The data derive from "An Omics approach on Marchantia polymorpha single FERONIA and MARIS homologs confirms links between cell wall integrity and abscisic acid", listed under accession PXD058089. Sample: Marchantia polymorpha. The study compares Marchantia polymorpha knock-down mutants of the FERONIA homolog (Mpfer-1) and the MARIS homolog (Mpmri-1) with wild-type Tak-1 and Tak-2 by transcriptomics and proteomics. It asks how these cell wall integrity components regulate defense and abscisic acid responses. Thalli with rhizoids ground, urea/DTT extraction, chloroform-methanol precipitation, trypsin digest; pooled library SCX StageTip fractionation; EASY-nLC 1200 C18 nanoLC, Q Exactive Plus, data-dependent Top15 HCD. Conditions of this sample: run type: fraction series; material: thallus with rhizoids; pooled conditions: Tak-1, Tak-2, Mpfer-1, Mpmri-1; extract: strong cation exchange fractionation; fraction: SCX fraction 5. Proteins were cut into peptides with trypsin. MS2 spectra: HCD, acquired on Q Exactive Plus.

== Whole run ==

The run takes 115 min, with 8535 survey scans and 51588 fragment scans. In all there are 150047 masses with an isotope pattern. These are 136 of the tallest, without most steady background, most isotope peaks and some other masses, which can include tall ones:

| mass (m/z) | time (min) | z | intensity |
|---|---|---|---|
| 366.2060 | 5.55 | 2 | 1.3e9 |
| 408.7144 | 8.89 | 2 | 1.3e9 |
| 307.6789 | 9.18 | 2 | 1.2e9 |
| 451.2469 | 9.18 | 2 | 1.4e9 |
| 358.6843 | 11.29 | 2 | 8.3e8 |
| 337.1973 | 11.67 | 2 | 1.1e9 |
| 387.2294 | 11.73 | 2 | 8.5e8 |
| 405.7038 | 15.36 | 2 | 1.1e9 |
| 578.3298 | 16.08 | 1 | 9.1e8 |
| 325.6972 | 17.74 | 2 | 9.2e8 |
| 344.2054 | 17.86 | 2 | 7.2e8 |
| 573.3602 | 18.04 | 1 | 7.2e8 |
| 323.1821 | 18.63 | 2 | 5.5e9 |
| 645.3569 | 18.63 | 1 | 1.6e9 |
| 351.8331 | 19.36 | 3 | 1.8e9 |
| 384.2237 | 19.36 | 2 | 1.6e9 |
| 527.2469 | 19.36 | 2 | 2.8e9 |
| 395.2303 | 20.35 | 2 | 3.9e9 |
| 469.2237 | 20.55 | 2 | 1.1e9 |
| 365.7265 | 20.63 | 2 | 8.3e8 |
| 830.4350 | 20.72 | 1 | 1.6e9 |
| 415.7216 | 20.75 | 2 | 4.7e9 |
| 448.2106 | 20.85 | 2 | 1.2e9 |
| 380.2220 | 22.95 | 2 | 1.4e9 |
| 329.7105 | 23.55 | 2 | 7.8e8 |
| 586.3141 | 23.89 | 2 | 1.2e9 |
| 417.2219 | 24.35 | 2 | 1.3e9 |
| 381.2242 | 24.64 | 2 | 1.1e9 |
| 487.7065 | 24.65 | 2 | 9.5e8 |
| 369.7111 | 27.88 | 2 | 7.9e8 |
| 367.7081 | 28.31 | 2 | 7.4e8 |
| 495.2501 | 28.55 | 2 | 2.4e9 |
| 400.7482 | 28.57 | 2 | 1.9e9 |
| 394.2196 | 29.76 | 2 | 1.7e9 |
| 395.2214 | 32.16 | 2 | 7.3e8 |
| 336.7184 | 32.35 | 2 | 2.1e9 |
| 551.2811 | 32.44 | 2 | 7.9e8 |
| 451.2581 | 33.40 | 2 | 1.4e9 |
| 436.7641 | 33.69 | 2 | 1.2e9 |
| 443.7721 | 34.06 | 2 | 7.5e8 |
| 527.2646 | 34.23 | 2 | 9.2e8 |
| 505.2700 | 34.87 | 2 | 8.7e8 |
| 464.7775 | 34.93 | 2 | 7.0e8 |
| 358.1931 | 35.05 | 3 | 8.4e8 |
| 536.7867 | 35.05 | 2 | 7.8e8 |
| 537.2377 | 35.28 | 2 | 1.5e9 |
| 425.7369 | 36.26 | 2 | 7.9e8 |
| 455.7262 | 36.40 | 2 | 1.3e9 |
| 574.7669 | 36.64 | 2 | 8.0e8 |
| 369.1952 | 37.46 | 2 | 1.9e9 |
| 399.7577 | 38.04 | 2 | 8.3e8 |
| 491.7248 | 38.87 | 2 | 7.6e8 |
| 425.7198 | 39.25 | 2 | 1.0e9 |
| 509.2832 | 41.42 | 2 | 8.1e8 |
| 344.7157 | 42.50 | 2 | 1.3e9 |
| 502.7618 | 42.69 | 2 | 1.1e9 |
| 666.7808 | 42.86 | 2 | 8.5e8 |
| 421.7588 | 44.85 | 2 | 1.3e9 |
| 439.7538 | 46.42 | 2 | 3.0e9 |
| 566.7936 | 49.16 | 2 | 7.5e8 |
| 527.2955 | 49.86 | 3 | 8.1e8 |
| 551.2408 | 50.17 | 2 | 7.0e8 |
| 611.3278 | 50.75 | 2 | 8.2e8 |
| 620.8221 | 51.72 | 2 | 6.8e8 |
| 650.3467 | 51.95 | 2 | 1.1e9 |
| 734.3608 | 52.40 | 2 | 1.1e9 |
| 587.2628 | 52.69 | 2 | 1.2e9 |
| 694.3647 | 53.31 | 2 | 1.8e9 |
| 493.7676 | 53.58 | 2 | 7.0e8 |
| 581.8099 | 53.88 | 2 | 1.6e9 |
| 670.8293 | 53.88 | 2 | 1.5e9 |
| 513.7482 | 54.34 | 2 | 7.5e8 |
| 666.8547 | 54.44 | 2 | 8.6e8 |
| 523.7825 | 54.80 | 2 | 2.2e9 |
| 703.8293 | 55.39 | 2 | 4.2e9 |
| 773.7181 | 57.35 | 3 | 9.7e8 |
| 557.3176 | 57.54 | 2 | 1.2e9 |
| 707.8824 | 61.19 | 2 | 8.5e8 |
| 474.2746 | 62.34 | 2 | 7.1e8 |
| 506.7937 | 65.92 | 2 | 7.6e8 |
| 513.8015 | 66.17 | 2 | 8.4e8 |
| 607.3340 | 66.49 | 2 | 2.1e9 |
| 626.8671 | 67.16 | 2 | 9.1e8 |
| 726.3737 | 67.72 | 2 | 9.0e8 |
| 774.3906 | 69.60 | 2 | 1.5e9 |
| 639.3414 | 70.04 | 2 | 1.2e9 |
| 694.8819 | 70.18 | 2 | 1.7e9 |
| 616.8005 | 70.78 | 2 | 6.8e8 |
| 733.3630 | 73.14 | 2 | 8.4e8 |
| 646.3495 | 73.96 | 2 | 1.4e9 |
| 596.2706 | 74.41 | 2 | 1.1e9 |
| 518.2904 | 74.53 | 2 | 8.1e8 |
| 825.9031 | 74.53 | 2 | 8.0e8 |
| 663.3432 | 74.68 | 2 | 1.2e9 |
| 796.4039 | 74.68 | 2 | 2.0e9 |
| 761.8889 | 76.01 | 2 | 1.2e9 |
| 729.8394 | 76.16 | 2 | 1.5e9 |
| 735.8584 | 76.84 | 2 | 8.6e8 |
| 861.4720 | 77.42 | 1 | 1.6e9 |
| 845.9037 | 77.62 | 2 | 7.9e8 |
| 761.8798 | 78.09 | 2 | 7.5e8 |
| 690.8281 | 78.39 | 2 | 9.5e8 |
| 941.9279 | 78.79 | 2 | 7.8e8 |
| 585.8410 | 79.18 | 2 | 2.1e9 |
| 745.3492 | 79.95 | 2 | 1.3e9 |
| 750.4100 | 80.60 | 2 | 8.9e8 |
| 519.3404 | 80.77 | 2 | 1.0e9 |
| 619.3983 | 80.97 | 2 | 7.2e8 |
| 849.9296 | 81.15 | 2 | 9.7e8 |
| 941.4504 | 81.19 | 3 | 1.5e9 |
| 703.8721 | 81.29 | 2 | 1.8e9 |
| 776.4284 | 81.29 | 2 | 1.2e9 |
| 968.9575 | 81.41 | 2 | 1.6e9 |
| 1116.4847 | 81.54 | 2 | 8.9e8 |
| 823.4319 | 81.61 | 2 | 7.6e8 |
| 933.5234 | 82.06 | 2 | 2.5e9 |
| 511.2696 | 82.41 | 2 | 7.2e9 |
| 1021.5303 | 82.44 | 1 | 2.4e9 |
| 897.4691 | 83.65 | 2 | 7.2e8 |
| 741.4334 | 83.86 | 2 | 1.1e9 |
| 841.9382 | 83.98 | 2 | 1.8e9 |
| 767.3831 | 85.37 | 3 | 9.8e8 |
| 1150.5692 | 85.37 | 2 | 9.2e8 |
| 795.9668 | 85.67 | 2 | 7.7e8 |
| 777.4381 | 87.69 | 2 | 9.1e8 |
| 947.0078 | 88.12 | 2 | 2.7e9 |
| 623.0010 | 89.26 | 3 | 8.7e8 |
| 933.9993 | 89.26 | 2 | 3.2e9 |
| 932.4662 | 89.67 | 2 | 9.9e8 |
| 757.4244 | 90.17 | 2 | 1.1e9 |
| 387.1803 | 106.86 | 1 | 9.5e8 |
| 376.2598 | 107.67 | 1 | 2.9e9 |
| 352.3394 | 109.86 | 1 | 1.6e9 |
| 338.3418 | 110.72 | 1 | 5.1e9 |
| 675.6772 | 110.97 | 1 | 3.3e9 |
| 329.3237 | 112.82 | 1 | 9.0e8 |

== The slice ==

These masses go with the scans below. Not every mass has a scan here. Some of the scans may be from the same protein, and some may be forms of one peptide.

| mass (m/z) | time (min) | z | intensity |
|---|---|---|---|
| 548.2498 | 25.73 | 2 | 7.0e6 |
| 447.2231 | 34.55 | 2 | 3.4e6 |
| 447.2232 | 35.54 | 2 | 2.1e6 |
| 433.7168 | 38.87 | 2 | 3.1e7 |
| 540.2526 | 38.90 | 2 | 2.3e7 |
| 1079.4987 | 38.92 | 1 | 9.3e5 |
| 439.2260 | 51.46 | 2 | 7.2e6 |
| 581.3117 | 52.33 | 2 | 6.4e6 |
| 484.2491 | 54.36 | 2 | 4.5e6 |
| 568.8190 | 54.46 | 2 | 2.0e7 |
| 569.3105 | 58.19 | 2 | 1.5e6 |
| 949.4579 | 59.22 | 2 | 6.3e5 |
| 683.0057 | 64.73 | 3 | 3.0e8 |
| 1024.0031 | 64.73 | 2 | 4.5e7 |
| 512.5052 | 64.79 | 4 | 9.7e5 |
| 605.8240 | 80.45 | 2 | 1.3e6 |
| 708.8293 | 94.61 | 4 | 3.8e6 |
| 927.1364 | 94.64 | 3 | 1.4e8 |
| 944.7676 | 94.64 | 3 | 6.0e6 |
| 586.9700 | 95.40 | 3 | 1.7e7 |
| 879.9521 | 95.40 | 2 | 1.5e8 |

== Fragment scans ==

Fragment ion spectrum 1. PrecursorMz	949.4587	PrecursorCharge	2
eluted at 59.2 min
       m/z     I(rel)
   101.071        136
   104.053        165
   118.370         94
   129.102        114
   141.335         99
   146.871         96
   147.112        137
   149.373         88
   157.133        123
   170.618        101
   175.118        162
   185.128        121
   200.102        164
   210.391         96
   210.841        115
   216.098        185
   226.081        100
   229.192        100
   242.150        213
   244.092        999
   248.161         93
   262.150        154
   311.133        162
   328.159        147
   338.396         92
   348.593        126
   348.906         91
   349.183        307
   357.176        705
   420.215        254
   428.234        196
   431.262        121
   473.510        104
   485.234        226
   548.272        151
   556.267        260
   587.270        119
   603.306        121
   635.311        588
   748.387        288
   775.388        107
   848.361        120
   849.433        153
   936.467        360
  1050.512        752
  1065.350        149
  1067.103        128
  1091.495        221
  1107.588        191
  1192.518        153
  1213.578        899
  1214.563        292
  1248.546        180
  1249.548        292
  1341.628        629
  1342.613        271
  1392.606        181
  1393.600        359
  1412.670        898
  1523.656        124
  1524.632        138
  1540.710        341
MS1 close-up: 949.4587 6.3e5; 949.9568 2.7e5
Best candidate: NELQAQYNSTISQASSR isolated at M+1
Conf.: 99%
Could also be: n/a
Source protein: AB hydrolase-1 domain-containing protein (Mp_7g03670, A0AAF6BVU4)
What each peak is:
immonium Q	101.07
y1	175.12
internal QA	200.10
a2	216.10
b2-H2O	226.08
internal LQ	242.15
b2	244.09
y2	262.15
internal QAQ	328.16
y3	349.18
b3	357.18
y4	420.22
b4	485.23
y5	548.27
b5	556.27
y6	635.31
y7	748.39
y8	849.43
y9	936.47
y10	1050.51
y11	1213.58
y12	1341.63
y13	1412.67
y14	1540.71

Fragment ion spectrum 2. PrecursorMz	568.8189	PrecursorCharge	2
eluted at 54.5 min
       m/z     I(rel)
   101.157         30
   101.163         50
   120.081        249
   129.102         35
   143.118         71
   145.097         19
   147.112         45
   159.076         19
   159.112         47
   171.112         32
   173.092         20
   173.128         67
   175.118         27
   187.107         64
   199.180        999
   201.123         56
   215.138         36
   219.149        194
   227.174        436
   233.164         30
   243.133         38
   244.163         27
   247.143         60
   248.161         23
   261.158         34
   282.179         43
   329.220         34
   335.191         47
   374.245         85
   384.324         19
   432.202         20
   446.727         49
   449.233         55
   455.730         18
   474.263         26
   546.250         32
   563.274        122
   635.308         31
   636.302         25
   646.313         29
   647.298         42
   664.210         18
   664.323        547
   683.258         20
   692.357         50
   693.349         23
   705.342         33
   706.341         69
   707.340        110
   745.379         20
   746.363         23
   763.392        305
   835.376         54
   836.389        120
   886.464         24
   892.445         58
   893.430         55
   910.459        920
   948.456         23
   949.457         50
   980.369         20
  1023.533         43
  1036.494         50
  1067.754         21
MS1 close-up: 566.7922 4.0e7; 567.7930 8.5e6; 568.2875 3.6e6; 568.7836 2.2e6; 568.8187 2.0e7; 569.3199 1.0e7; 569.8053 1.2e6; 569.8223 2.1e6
Best candidate: LIFVTNNSTK
Conf.: 99%
Could also be: n/a
Source protein: phosphoglycolate phosphatase (Mp_1g26280, A0AAF6AUG4)
What each peak is:
immonium F	120.08
y1-H2O	129.10
y1	147.11
internal VT-CO	173.13
a2	199.18
internal VT	201.12
internal FV-CO	219.15
b2	227.17
internal IF-CO	233.16
internal FV	247.14
y2	248.16
internal IF	261.16
y3	335.19
b3	374.25
y4-NH3	432.20
y8-H2O^2	446.73
y4	449.23
y8^2	455.73
y5-NH3	546.25
y5	563.27
y6-H2O	646.31
y6-NH3	647.30
y6	664.32
y7-H2O	745.38
y7-NH3	746.36
y7	763.39
y8-H2O	892.45
y8-NH3	893.43
y8	910.46
y9	1023.53

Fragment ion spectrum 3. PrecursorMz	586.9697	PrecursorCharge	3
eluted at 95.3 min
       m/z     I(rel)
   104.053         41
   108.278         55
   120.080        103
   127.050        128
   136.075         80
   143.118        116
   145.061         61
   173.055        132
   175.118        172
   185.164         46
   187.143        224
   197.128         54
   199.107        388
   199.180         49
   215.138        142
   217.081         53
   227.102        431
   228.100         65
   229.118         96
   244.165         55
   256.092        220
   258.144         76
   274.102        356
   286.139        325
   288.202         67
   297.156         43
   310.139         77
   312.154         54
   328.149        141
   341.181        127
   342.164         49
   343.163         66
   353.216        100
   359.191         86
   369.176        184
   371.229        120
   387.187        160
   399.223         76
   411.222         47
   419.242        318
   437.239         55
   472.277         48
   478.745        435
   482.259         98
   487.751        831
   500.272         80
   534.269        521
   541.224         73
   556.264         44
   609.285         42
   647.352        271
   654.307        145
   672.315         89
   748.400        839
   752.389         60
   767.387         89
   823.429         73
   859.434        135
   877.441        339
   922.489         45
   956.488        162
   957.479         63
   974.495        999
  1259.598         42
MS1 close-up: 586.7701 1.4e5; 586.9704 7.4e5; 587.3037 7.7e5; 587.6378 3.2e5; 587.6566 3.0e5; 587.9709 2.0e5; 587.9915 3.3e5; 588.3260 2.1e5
Best candidate: GDTLIDGIPETLDMLR
Conf.: 99%
Could also be: n/a
Source protein: phosphoglycolate phosphatase (Mp_1g26280, A0AAF6AUG4)
What each peak is:
immonium M	104.05
a2	145.06
b2	173.06
y1	175.12
internal TL-CO	187.14
internal TL-H2O	197.13
internal PE-CO	199.11
internal TL	215.14
internal DT	217.08
internal PE	227.10
internal ID	229.12
b3-H2O	256.09
b3	274.10
internal IDG	286.14
y2	288.20
internal PET-H2O	310.14
internal PET	328.15
a4	359.19
b4-H2O	369.18
b4	387.19
internal LIDG	399.22
y3	419.24
a5	472.28
y8-H2O^2	478.75
b5-H2O	482.26
y8^2	487.75
b5	500.27
y4	534.27
internal PETLD	556.26
y5	647.35
b7-H2O	654.31
b7	672.32
y6	748.40
b8-H2O	767.39
y7-H2O	859.43
y7	877.44
y8-H2O	956.49
y8	974.50

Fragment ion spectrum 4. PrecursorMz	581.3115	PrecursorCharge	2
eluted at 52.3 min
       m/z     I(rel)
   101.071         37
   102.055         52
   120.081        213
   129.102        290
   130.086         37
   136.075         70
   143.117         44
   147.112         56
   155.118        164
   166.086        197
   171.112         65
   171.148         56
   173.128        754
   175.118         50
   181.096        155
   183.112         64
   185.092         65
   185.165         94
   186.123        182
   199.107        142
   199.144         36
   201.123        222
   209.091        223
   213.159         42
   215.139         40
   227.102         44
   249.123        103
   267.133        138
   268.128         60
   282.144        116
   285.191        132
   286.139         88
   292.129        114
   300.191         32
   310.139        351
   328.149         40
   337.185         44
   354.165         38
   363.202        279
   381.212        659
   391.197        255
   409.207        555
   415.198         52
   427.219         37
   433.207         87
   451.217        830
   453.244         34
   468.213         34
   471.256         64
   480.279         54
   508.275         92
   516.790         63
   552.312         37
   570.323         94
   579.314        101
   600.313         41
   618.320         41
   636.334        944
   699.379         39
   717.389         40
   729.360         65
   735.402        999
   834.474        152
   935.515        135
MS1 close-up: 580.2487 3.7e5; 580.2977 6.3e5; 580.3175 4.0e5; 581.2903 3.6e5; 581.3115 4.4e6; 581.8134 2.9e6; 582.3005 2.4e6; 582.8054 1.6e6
Best candidate: EPTVVGKPSTF
Conf.: 99%
Could also be: n/a
Source protein: phosphoglycolate phosphatase (Mp_1g26280, A0AAF6AUG4)
What each peak is:
a1	102.06
immonium F	120.08
y1	166.09
internal VV-CO	171.15
internal TV-CO	173.13
internal TV-H2O	183.11
internal PS	185.09
internal GK	186.12
a2	199.11
internal VV	199.14
internal TV	201.12
b2-H2O	209.09
b2	227.10
y2-H2O	249.12
y2	267.13
internal PST-H2O	268.13
internal VGK	285.19
internal PST	286.14
internal TVV	300.19
b3-H2O	310.14
b3	328.15
y3	354.17
b4-H2O	409.21
b4	427.22
y4-H2O	433.21
y4	451.22
b5-H2O	508.28
y10^2	516.79
y5	579.31
y6-H2O	618.32
y6	636.33
y7-H2O	717.39
y7	735.40
y8	834.47
y9	935.52

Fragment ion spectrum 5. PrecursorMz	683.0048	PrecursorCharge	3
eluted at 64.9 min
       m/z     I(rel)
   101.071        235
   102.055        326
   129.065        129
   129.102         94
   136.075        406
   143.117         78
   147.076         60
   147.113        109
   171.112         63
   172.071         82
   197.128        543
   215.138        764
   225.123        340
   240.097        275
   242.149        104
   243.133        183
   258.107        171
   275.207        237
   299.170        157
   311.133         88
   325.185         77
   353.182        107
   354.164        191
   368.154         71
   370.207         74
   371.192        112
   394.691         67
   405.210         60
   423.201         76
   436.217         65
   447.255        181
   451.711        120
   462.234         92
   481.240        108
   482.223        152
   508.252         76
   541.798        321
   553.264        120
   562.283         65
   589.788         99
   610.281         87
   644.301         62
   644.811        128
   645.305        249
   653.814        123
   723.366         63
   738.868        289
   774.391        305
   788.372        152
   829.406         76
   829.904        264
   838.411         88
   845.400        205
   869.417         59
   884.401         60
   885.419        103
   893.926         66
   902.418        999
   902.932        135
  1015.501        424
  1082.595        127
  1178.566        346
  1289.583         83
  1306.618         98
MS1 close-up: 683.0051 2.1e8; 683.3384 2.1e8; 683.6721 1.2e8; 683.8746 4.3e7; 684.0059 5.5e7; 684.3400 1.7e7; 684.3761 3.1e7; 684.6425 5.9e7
Best candidate: ELEQAGIQYLGGPEDGDKK
Conf.: 99%
Could also be: n/a
Source protein: phosphoglycolate phosphatase (Mp_1g26280, A0AAF6AUG4)
What each peak is:
immonium Q	101.07
a1	102.06
internal AG	129.07
y1-H2O	129.10
immonium Y	136.08
internal GI-CO	143.12
y1	147.11
internal GI	171.11
a2	215.14
b2-H2O	225.12
internal EQ-H2O	240.10
internal IQ	242.15
b2	243.13
internal EQ	258.11
y2	275.21
internal GIQ	299.17
internal LGGP	325.19
internal LEQ-H2O	353.18
b3-H2O	354.16
internal QAGI	370.21
internal LEQ	371.19
y7^2	394.69
internal IQY	405.21
y8^2	423.20
y4	447.26
y9^2	451.71
internal GIQY	462.23
b4-H2O	482.22
y10^2	508.25
b5-H2O	553.26
y5	562.28
y11^2	589.79
b6-H2O	610.28
y12-H2O^2	644.81
y12-NH3^2	645.31
y12^2	653.81
b7-H2O	723.37
y14^2	738.87
y15^2	774.39
y7	788.37
y16-H2O^2	829.41
y16-NH3^2	829.90
y16^2	838.41
y8	845.40
y9-H2O	884.40
y17-H2O^2	893.93
y9	902.42
y17^2	902.93
y10	1015.50
y11	1178.57
y12-NH3	1289.58
y12	1306.62

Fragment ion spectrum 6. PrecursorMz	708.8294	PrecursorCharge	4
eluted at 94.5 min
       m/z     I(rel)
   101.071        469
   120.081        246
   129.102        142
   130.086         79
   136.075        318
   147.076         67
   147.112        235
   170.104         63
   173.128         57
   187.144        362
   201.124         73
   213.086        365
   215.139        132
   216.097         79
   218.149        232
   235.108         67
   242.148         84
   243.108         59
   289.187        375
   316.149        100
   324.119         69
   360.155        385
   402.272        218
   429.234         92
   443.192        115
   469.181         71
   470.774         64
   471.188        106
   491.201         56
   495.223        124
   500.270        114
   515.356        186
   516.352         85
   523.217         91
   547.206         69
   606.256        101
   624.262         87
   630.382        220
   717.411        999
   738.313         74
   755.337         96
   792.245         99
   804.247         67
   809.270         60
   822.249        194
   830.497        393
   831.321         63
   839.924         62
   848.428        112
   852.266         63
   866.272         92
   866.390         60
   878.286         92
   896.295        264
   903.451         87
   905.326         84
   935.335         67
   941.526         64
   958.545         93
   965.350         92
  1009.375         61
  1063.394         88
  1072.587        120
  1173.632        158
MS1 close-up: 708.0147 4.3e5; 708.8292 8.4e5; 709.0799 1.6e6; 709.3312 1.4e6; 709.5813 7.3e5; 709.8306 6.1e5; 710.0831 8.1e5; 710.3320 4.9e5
Best candidate: TLQSPDNSIQPDFYTNQLSDLLAAK with an iron(III) ion in place of three protons (+52.911 Da) (unlocalised)
Conf.: 90%
Could also be: n/a
Source protein: phosphoglycolate phosphatase (Mp_1g26280, A0AAF6AUG4)
What each peak is:
immonium Q	101.07
immonium F	120.08
y1-H2O	129.10
y1-NH3	130.09
immonium Y	136.08
y1	147.11
a2	187.14
y2-NH3	201.12
internal PD	213.09
b2	215.14
internal QS	216.10
y2	218.15
internal LQ	242.15
internal NQ	243.11
y3	289.19
internal LSD	316.15
internal PDF	360.16
y4	402.27
internal LSDL	429.23
y9-H2O^2	470.77
y5	515.36
internal PDFY	523.22
internal PDFYT	624.26
y6	630.38
y7	717.41
internal PDFYTN	738.31
b7-NH3	792.25
b7	809.27
y8	830.50
y15-NH3^2	839.92
y15^2	848.43
b8-H2O	878.29
b8	896.30
y16-H2O^2	903.45
y9-NH3	941.53
y9	958.55
b9	1009.38
y10	1072.59
y11	1173.63

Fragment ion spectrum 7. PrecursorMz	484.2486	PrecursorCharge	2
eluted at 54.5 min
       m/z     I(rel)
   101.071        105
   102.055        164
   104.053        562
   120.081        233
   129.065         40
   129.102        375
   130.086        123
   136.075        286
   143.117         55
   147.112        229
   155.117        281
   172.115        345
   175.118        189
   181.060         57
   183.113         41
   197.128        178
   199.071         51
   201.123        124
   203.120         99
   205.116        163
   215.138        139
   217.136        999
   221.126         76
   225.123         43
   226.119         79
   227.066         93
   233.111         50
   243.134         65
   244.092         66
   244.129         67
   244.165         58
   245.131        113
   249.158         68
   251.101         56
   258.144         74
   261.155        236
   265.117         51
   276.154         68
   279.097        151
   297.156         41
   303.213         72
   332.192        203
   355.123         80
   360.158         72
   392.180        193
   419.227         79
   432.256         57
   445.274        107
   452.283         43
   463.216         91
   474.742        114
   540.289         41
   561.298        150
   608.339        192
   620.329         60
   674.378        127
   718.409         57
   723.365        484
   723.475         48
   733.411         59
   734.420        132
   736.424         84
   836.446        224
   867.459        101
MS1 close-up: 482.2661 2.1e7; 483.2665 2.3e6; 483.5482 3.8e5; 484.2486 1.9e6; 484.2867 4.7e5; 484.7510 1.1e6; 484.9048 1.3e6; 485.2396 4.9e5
Best candidate: MLDYLANK
Conf.: 99%
Could also be: n/a
Source protein: phosphoglycolate phosphatase (Mp_1g26280, A0AAF6AUG4)
What each peak is:
immonium M	104.05
y1-H2O	129.10
y1-NH3	130.09
immonium Y	136.08
y1	147.11
a2	217.14
y2-NH3	244.13
b2	245.13
internal DY-CO	251.10
y2	261.16
internal DY	279.10
y3	332.19
b3	360.16
internal LDY	392.18
y4	445.27
internal DYLA	463.22
y5	608.34
y6	723.37
y7	836.45

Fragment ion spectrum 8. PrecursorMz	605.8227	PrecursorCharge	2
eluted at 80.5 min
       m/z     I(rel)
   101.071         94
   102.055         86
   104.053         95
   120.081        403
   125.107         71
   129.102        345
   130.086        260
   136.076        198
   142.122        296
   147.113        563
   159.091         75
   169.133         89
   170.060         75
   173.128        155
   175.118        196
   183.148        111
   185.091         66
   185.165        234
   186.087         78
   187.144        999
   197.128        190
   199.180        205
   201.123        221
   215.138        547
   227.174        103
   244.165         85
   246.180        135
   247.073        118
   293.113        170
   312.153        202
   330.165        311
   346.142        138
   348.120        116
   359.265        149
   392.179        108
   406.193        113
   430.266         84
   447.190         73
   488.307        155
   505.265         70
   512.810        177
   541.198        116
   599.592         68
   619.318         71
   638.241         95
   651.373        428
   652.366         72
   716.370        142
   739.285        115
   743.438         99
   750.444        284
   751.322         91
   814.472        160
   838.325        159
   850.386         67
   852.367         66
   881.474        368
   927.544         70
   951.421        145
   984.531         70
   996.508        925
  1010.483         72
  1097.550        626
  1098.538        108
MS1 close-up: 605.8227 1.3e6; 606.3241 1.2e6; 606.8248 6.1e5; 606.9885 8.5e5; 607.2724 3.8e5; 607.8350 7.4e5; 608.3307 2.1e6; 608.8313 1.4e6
Best candidate: ITDMVYELVK
Conf.: 99%
Could also be: n/a
Source protein: AB hydrolase-1 domain-containing protein (Mp_7g03670, A0AAF6BVU4)
What each peak is:
immonium E	102.06
immonium M	104.05
y1-H2O	129.10
y1-NH3	130.09
immonium Y	136.08
y1	147.11
a2	187.14
b2-H2O	197.13
b2	215.14
y2	246.18
internal DM	247.07
internal YE	293.11
b3-H2O	312.15
b3	330.17
internal DMV	346.14
internal TDM	348.12
y3	359.27
internal VYE	392.18
internal TDMV	447.19
y4	488.31
internal VYEL	505.27
y5	651.37
y6	750.44
b7	852.37
y7	881.47
y8	996.51
y9	1097.55

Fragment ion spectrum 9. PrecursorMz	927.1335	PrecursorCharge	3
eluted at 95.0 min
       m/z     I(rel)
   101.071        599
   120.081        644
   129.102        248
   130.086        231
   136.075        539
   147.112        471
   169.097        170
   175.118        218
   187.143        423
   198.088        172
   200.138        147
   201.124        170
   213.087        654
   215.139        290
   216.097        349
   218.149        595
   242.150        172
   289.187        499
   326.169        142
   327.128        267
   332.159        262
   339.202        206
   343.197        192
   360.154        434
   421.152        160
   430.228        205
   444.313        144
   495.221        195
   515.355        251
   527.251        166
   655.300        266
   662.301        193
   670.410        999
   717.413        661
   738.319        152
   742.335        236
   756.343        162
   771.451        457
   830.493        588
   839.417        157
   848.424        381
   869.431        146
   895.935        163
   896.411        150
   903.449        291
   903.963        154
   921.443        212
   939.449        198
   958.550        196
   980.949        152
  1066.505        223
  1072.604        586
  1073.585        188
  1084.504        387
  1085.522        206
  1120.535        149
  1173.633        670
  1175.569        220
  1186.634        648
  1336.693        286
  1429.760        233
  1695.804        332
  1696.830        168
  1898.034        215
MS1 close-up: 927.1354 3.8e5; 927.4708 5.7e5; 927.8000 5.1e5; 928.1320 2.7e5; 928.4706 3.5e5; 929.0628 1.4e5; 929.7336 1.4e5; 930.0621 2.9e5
Relative to scan 6, the neutral mass is about 52.91 Da lighter. The peaks in common include that scan's y3, y5, y7, y8, y9, y10, y11 and y15^2. Shifted by that mass: that scan's b7 to 756.34.
Best candidate: TLQSPDNSIQPDFYTNQLSDLLAAK
Conf.: 98%
Could also be: n/a
Source protein: phosphoglycolate phosphatase (Mp_1g26280, A0AAF6AUG4)
What each peak is:
immonium Q	101.07
immonium F	120.08
y1-H2O	129.10
y1-NH3	130.09
immonium Y	136.08
y1	147.11
a2	187.14
internal QS-H2O	198.09
y2-H2O	200.14
y2-NH3	201.12
internal PD	213.09
b2	215.14
internal QS	216.10
y2	218.15
internal LQ	242.15
y3	289.19
b3-NH3	326.17
internal PDN	327.13
internal IQP	339.20
b3	343.20
internal PDF	360.15
b4	430.23
y5	515.36
internal PDNSIQ	655.30
y7	717.41
b7	756.34
y8	830.49
y15-H2O^2	839.42
y15^2	848.42
y16-H2O^2	903.45
y16-NH3^2	903.96
p-NH3^3	921.44
b9-NH3	939.45
y9	958.55
b10-H2O	1066.51
y10	1072.60
y11	1173.63
y21^2	1175.57
y12	1336.69

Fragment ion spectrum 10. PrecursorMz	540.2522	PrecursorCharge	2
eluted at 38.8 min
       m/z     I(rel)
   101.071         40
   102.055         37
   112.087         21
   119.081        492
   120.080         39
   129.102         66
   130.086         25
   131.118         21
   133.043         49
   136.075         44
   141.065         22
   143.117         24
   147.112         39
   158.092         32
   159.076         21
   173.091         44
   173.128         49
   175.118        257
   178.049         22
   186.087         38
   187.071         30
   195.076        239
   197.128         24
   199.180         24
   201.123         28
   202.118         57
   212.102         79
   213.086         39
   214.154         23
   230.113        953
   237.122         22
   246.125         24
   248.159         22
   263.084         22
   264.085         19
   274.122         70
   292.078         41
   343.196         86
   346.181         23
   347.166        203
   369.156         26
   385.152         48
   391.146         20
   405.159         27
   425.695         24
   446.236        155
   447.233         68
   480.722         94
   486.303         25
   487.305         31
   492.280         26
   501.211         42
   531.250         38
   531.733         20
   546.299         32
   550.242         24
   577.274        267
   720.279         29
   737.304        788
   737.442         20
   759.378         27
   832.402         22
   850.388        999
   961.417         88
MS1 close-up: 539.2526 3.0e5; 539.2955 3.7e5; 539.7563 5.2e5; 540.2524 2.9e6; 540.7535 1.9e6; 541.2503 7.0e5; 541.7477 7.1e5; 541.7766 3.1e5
Best candidate: TQIC[+57.0215]MVGDR
Conf.: 99%
Could also be: n/a
Source protein: phosphoglycolate phosphatase (Mp_1g26280, A0AAF6AUG4)
What each peak is:
immonium Q	101.07
immonium R-NH3	112.09
immonium C(cam)	133.04
y1-NH3	158.09
y1	175.12
a2	202.12
b2-H2O	212.10
b2-NH3	213.09
b2	230.11
internal IC[+57.0215]-CO	246.13
internal C[+57.0215]M-CO	264.09
internal IC[+57.0215]	274.12
internal C[+57.0215]M	292.08
b3	343.20
y3	347.17
y6^2	369.16
internal C[+57.0215]MV	391.15
internal IC[+57.0215]M	405.16
y7^2	425.70
y4	446.24
y8-H2O^2	480.72
p-H2O^2	531.25
p-NH3^2	531.73
y5	577.27
y6-NH3	720.28
y6	737.30
y7	850.39
y8-NH3	961.42

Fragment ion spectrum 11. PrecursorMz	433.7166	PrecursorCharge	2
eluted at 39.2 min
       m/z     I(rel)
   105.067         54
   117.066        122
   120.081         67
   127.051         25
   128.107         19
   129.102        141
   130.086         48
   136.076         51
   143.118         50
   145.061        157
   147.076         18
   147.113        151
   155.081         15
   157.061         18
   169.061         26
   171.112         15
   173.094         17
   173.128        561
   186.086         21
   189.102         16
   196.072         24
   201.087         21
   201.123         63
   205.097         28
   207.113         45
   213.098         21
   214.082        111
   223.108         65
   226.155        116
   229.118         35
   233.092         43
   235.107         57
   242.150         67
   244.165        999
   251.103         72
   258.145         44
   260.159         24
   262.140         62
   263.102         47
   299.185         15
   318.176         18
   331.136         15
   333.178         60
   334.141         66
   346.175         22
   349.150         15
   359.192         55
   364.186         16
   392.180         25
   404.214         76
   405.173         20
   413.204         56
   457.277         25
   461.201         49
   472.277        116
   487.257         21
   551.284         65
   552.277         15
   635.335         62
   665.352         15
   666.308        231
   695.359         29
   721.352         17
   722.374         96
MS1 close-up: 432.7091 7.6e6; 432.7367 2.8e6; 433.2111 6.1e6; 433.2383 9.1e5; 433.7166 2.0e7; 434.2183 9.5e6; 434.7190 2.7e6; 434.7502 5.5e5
Best candidate: SIDFAADK
Conf.: 99%
Could also be: n/a
Source protein: phosphoglycolate phosphatase (Mp_1g26280, A0AAF6AUG4)
What each peak is:
immonium F	120.08
y1-H2O	129.10
y1-NH3	130.09
y1	147.11
a2	173.13
b2	201.12
y2	262.14
y3	333.18
internal DFA	334.14
y4	404.21
y5	551.28
y6	666.31

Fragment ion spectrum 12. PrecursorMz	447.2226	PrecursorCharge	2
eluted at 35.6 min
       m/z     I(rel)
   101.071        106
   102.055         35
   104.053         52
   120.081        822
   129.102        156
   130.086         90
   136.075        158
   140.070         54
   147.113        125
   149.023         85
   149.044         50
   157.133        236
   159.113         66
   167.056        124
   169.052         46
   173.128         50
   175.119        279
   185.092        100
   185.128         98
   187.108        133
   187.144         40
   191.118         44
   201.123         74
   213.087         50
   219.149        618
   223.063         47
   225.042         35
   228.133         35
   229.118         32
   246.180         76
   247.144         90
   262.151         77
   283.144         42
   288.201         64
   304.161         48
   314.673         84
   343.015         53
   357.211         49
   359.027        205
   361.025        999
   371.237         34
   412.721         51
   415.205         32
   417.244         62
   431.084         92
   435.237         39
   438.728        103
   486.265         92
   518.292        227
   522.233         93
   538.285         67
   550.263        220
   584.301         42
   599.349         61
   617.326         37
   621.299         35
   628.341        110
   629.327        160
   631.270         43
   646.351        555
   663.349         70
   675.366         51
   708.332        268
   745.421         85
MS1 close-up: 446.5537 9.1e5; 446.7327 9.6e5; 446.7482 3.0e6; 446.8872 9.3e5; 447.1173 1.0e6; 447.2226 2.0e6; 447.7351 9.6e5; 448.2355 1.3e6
Best candidate: ETLDM[+15.9949]LR
Conf.: 80%
Could also be: ETIDM[+15.9949]LR (prob. 10%)
Source protein: phosphoglycolate phosphatase (Mp_1g26280, A0AAF6AUG4)
What each peak is for the first candidate:
a1	102.06
immonium M	104.05
y1	175.12
b2-H2O	213.09
y2	288.20
y3-CH4SO	371.24
y3	435.24
y4-CH4SO	486.27
y4	550.26
y5-CH4SO	599.35
y5	663.35

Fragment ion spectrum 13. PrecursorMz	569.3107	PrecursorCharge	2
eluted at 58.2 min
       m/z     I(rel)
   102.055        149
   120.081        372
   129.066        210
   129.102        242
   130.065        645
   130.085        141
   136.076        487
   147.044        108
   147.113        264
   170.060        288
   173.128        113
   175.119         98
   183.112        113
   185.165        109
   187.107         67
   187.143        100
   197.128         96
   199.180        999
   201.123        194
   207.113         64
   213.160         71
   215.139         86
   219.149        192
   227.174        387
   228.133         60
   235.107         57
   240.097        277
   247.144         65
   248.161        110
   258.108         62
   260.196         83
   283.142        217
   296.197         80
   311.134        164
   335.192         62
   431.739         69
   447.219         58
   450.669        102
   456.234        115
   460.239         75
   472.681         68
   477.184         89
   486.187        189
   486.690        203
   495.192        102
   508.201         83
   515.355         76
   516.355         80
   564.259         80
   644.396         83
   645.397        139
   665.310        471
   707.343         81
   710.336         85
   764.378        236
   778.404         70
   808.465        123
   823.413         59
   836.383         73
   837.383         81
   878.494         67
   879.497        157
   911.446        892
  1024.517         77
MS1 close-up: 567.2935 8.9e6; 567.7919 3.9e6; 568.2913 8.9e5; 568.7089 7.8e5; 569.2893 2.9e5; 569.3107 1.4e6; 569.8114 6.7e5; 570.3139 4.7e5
Compared with scan 2, the neutral mass is about 0.98 Da heavier. Recurring here: that scan's b2, y1, y2 and y3. Shifted by that mass: scan 2's y5 to 564.26, y6 to 665.31, y7 to 764.38, y8 to 911.45.
Best candidate: LIFVTNN[+0.9840]STK
Conf.: 60%
Could also be: LIFVTN[+0.9840]NSTK (prob. 40%)
Source protein: phosphoglycolate phosphatase (Mp_1g26280, A0AAF6AUG4)
What each peak is for the first candidate:
immonium F	120.08
y1-H2O	129.10
y1-NH3	130.09
y1	147.11
a2	199.18
b2	227.17
y2	248.16
y3	335.19
y8-H2O^2	447.22
y5	564.26
y6	665.31
y7	764.38
y8	911.45

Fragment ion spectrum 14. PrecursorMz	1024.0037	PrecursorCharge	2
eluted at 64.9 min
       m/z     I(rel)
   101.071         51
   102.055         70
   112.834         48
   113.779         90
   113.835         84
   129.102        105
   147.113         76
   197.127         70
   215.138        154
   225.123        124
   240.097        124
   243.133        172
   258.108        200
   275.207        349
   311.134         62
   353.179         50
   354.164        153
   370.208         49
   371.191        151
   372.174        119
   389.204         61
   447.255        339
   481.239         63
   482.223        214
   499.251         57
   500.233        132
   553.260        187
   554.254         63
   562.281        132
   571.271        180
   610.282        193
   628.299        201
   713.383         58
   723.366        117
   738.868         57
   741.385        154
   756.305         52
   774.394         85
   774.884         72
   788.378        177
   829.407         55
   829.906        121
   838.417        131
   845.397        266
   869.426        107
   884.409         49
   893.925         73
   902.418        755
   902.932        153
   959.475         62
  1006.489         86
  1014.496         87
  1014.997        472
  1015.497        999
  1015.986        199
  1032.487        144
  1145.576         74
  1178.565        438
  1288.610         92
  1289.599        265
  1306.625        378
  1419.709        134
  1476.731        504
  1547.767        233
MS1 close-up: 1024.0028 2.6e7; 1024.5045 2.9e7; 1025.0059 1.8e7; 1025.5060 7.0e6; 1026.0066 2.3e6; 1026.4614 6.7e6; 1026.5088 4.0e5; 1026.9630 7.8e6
The same neutral mass as scan 5, at another charge and at about the same time. The peaks in common include that scan's y9, y10, y11, y12, y14^2, y15^2, y16^2 and y17^2.
Best candidate: ELEQAGIQYLGGPEDGDKK
Conf.: 99%
Could also be: n/a
Source protein: phosphoglycolate phosphatase (Mp_1g26280, A0AAF6AUG4)
What each peak is:
immonium Q	101.07
a1	102.06
y1-H2O	129.10
y1	147.11
a2	215.14
b2-H2O	225.12
internal EQ-H2O	240.10
b2	243.13
internal EQ	258.11
y2	275.21
internal LEQ-H2O	353.18
b3-H2O	354.16
internal QAGI	370.21
internal LEQ	371.19
b3	372.17
y4	447.26
b4-H2O	482.22
y10-H2O^2	499.25
b4	500.23
b5-H2O	553.26
y5	562.28
b5	571.27
b6-H2O	610.28
b6	628.30
b7-H2O	723.37
y14^2	738.87
y15^2	774.39
y7	788.38
y16-H2O^2	829.41
y16-NH3^2	829.91
y16^2	838.42
y8	845.40
b8	869.43
y9-H2O	884.41
y17-H2O^2	893.93
y9	902.42
y17^2	902.93
y18^2	959.48
b9-H2O	1014.50
p-H2O^2	1015.00
y10	1015.50
b9	1032.49
b10	1145.58
y11	1178.57
y12-H2O	1288.61
y12-NH3	1289.60
y12	1306.63
y13	1419.71
y14	1476.73
y15	1547.77

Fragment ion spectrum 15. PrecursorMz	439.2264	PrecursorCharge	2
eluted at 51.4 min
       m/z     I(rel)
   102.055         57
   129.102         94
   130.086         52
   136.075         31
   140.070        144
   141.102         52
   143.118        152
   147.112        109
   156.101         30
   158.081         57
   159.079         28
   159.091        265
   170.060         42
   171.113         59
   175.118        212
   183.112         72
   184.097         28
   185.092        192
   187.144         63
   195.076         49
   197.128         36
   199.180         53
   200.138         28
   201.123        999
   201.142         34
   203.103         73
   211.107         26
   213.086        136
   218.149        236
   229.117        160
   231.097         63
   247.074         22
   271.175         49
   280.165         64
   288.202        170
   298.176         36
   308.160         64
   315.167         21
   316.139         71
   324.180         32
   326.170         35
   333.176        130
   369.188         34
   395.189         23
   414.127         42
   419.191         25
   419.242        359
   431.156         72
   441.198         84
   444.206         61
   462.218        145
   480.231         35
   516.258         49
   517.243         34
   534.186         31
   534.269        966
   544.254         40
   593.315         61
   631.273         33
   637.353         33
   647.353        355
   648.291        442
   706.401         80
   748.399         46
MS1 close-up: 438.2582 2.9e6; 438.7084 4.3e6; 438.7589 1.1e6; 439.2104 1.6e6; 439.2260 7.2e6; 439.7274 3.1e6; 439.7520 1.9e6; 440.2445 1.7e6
Against scan 3, this peptide measures about 881.45 Da lighter. Recurring here: that scan's y1, y2, y3, y4, y5 and y6.
Best candidate: ETLDMLR
Conf.: 85%
Could also be: ETIDMLR (prob. 10%)
Source protein: phosphoglycolate phosphatase (Mp_1g26280, A0AAF6AUG4)
What each peak is for the first candidate:
a1	102.06
y1	175.12
a2	203.10
b2-H2O	213.09
b2	231.10
y2-NH3	271.18
y2	288.20
y5^2	324.18
b3-H2O	326.17
y3	419.24
b4-H2O	441.20
y4-H2O	516.26
y4-NH3	517.24
y4	534.27
y5	647.35
y6	748.40

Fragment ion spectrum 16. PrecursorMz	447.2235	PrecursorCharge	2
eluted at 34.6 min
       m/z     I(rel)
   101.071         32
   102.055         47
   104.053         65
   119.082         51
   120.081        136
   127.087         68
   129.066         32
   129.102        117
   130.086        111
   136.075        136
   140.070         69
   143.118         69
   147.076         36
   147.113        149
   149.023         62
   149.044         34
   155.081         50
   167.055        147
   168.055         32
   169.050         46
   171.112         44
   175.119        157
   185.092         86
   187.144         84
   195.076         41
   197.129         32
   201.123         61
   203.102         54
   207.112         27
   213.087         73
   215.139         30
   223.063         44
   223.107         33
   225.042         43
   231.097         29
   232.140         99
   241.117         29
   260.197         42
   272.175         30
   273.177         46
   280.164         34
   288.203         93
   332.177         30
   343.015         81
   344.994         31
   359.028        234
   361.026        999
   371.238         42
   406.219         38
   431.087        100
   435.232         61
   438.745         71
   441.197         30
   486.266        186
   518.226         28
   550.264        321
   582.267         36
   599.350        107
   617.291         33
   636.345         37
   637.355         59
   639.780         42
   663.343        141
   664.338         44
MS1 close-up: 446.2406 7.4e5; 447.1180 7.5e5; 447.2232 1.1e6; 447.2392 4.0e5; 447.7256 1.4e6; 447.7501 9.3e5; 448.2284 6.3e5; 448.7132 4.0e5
Against scan 15, the neutral mass is about 15.99 Da heavier. Shared peaks include that scan's b2, y1 and y2. Moved by the same mass, divided by the ion's charge: that scan's y3 to 435.23, y4 to 550.26, y5 to 663.34, y5^2 to 332.18.
Best candidate: ETLDM[+15.9949]LR
Conf.: 85%
Could also be: ETIDM[+15.9949]LR (prob. 10%)
Source protein: phosphoglycolate phosphatase (Mp_1g26280, A0AAF6AUG4)
What each peak is for the first candidate:
a1	102.06
immonium M	104.05
y1	175.12
a2	203.10
b2-H2O	213.09
b2	231.10
y2	288.20
y5^2	332.18
y3-CH4SO	371.24
y3	435.23
b4-H2O	441.20
y4-CH4SO	486.27
y4	550.26
y5-CH4SO	599.35
y5	663.34

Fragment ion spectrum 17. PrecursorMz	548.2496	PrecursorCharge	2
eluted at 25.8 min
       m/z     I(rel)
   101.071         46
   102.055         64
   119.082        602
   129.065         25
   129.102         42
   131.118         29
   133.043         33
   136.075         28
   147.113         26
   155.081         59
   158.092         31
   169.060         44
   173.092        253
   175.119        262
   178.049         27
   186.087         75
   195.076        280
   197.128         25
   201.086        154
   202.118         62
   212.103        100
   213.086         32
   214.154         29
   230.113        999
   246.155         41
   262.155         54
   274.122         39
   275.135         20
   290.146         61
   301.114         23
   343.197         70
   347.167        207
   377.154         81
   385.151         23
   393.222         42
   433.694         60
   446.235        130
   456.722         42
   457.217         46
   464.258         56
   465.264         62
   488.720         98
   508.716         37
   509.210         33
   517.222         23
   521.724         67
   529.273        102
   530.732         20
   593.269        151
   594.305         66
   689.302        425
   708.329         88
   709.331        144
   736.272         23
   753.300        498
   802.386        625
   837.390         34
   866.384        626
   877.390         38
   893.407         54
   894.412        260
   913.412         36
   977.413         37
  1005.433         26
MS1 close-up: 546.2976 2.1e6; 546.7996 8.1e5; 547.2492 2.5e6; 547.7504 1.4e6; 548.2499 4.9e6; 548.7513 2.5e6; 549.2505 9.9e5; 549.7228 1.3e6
Compared with scan 10, the neutral mass is about 15.99 Da heavier. The peaks in common include scan 10's b2, b3, y1, y3 and y4. Shifted by that mass, divided by the ion's charge: that scan's y5 to 593.27, y6 to 753.30, y6^2 to 377.15, y7 to 866.38, y7^2 to 433.69.
Best candidate: TQIC[+57.0215]M[+15.9949]VGDR
Conf.: 99%
Could also be: n/a
Source protein: phosphoglycolate phosphatase (Mp_1g26280, A0AAF6AUG4)
What each peak is:
immonium Q	101.07
immonium C(cam)	133.04
y1-NH3	158.09
y1	175.12
a2	202.12
b2-H2O	212.10
b2-NH3	213.09
b2	230.11
internal IC[+57.0215]	274.12
y2	290.15
b3	343.20
y3	347.17
y6^2	377.15
y7^2	433.69
y4	446.24
y8-H2O^2	488.72
y5-CH4SO	529.27
y5	593.27
y6-CH4SO	689.30
y6-NH3	736.27
y6	753.30
y7-CH4SO	802.39
y7	866.38
y8-NH3	977.41

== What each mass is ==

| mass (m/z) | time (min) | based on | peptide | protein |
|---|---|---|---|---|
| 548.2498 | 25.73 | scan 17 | TQIC[+57.0215]M[+15.9949]VGDR | phosphoglycolate phosphatase (A0AAF6AUG4) |
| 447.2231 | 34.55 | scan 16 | ETLDM[+15.9949]LR | phosphoglycolate phosphatase (A0AAF6AUG4) |
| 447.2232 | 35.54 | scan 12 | ETLDM[+15.9949]LR (I or L uncertain) | phosphoglycolate phosphatase (A0AAF6AUG4) |
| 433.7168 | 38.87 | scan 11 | SIDFAADK | phosphoglycolate phosphatase (A0AAF6AUG4) |
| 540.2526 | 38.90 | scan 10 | TQIC[+57.0215]MVGDR | phosphoglycolate phosphatase (A0AAF6AUG4) |
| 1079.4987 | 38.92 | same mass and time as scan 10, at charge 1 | TQIC[+57.0215]MVGDR | phosphoglycolate phosphatase (A0AAF6AUG4) |
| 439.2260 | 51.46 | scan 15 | ETLDMLR | phosphoglycolate phosphatase (A0AAF6AUG4) |
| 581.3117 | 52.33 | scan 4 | EPTVVGKPSTF | phosphoglycolate phosphatase (A0AAF6AUG4) |
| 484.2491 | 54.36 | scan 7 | MLDYLANK | phosphoglycolate phosphatase (A0AAF6AUG4) |
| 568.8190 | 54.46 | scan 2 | LIFVTNNSTK | phosphoglycolate phosphatase (A0AAF6AUG4) |
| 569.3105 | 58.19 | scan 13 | LIFVTNN[+0.9840]STK (site uncertain) | phosphoglycolate phosphatase (A0AAF6AUG4) |
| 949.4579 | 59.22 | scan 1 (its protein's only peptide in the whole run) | NELQAQYNSTISQASSR isolated at M+1 | AB hydrolase-1 domain-containing protein (A0AAF6BVU4) (rests on one peptide) |
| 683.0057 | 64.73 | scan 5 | ELEQAGIQYLGGPEDGDKK | phosphoglycolate phosphatase (A0AAF6AUG4) |
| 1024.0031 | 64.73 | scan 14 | ELEQAGIQYLGGPEDGDKK | phosphoglycolate phosphatase (A0AAF6AUG4) |
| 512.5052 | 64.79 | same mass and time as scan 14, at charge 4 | ELEQAGIQYLGGPEDGDKK | phosphoglycolate phosphatase (A0AAF6AUG4) |
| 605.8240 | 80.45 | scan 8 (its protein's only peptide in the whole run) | ITDMVYELVK | AB hydrolase-1 domain-containing protein (A0AAF6BVU4) (rests on one peptide) |
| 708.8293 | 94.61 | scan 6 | TLQSPDNSIQPDFYTNQLSDLLAAK plus an iron(III) ion in place of three protons (+52.911 Da), site not determined | phosphoglycolate phosphatase (A0AAF6AUG4) |
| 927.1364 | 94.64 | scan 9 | TLQSPDNSIQPDFYTNQLSDLLAAK | phosphoglycolate phosphatase (A0AAF6AUG4) |
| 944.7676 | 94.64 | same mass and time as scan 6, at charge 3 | TLQSPDNSIQPDFYTNQLSDLLAAK, carrying an iron(III) ion in place of three protons (+52.911 Da) at an undetermined site | phosphoglycolate phosphatase (A0AAF6AUG4) |
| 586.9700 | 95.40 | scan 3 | GDTLIDGIPETLDMLR | phosphoglycolate phosphatase (A0AAF6AUG4) |
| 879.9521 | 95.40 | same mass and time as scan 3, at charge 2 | GDTLIDGIPETLDMLR | phosphoglycolate phosphatase (A0AAF6AUG4) |

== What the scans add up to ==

- Scans 1 and 8: 2 peptides of AB hydrolase-1 domain-containing protein (Mp_7g03670, A0AAF6BVU4). These scans cover residues 45-54 and 359-375 of its 376 residues.
- Scans 2, 3, 4, 5, 6, 7, 9, 10, 11, 12, 13, 14, 15, 16 and 17: 9 peptides of phosphoglycolate phosphatase (Mp_1g26280, A0AAF6AUG4). These scans cover residues 108-123, 129-138, 172-179, 192-210, 290-308, 314-322 and 349-373 of its 378 residues.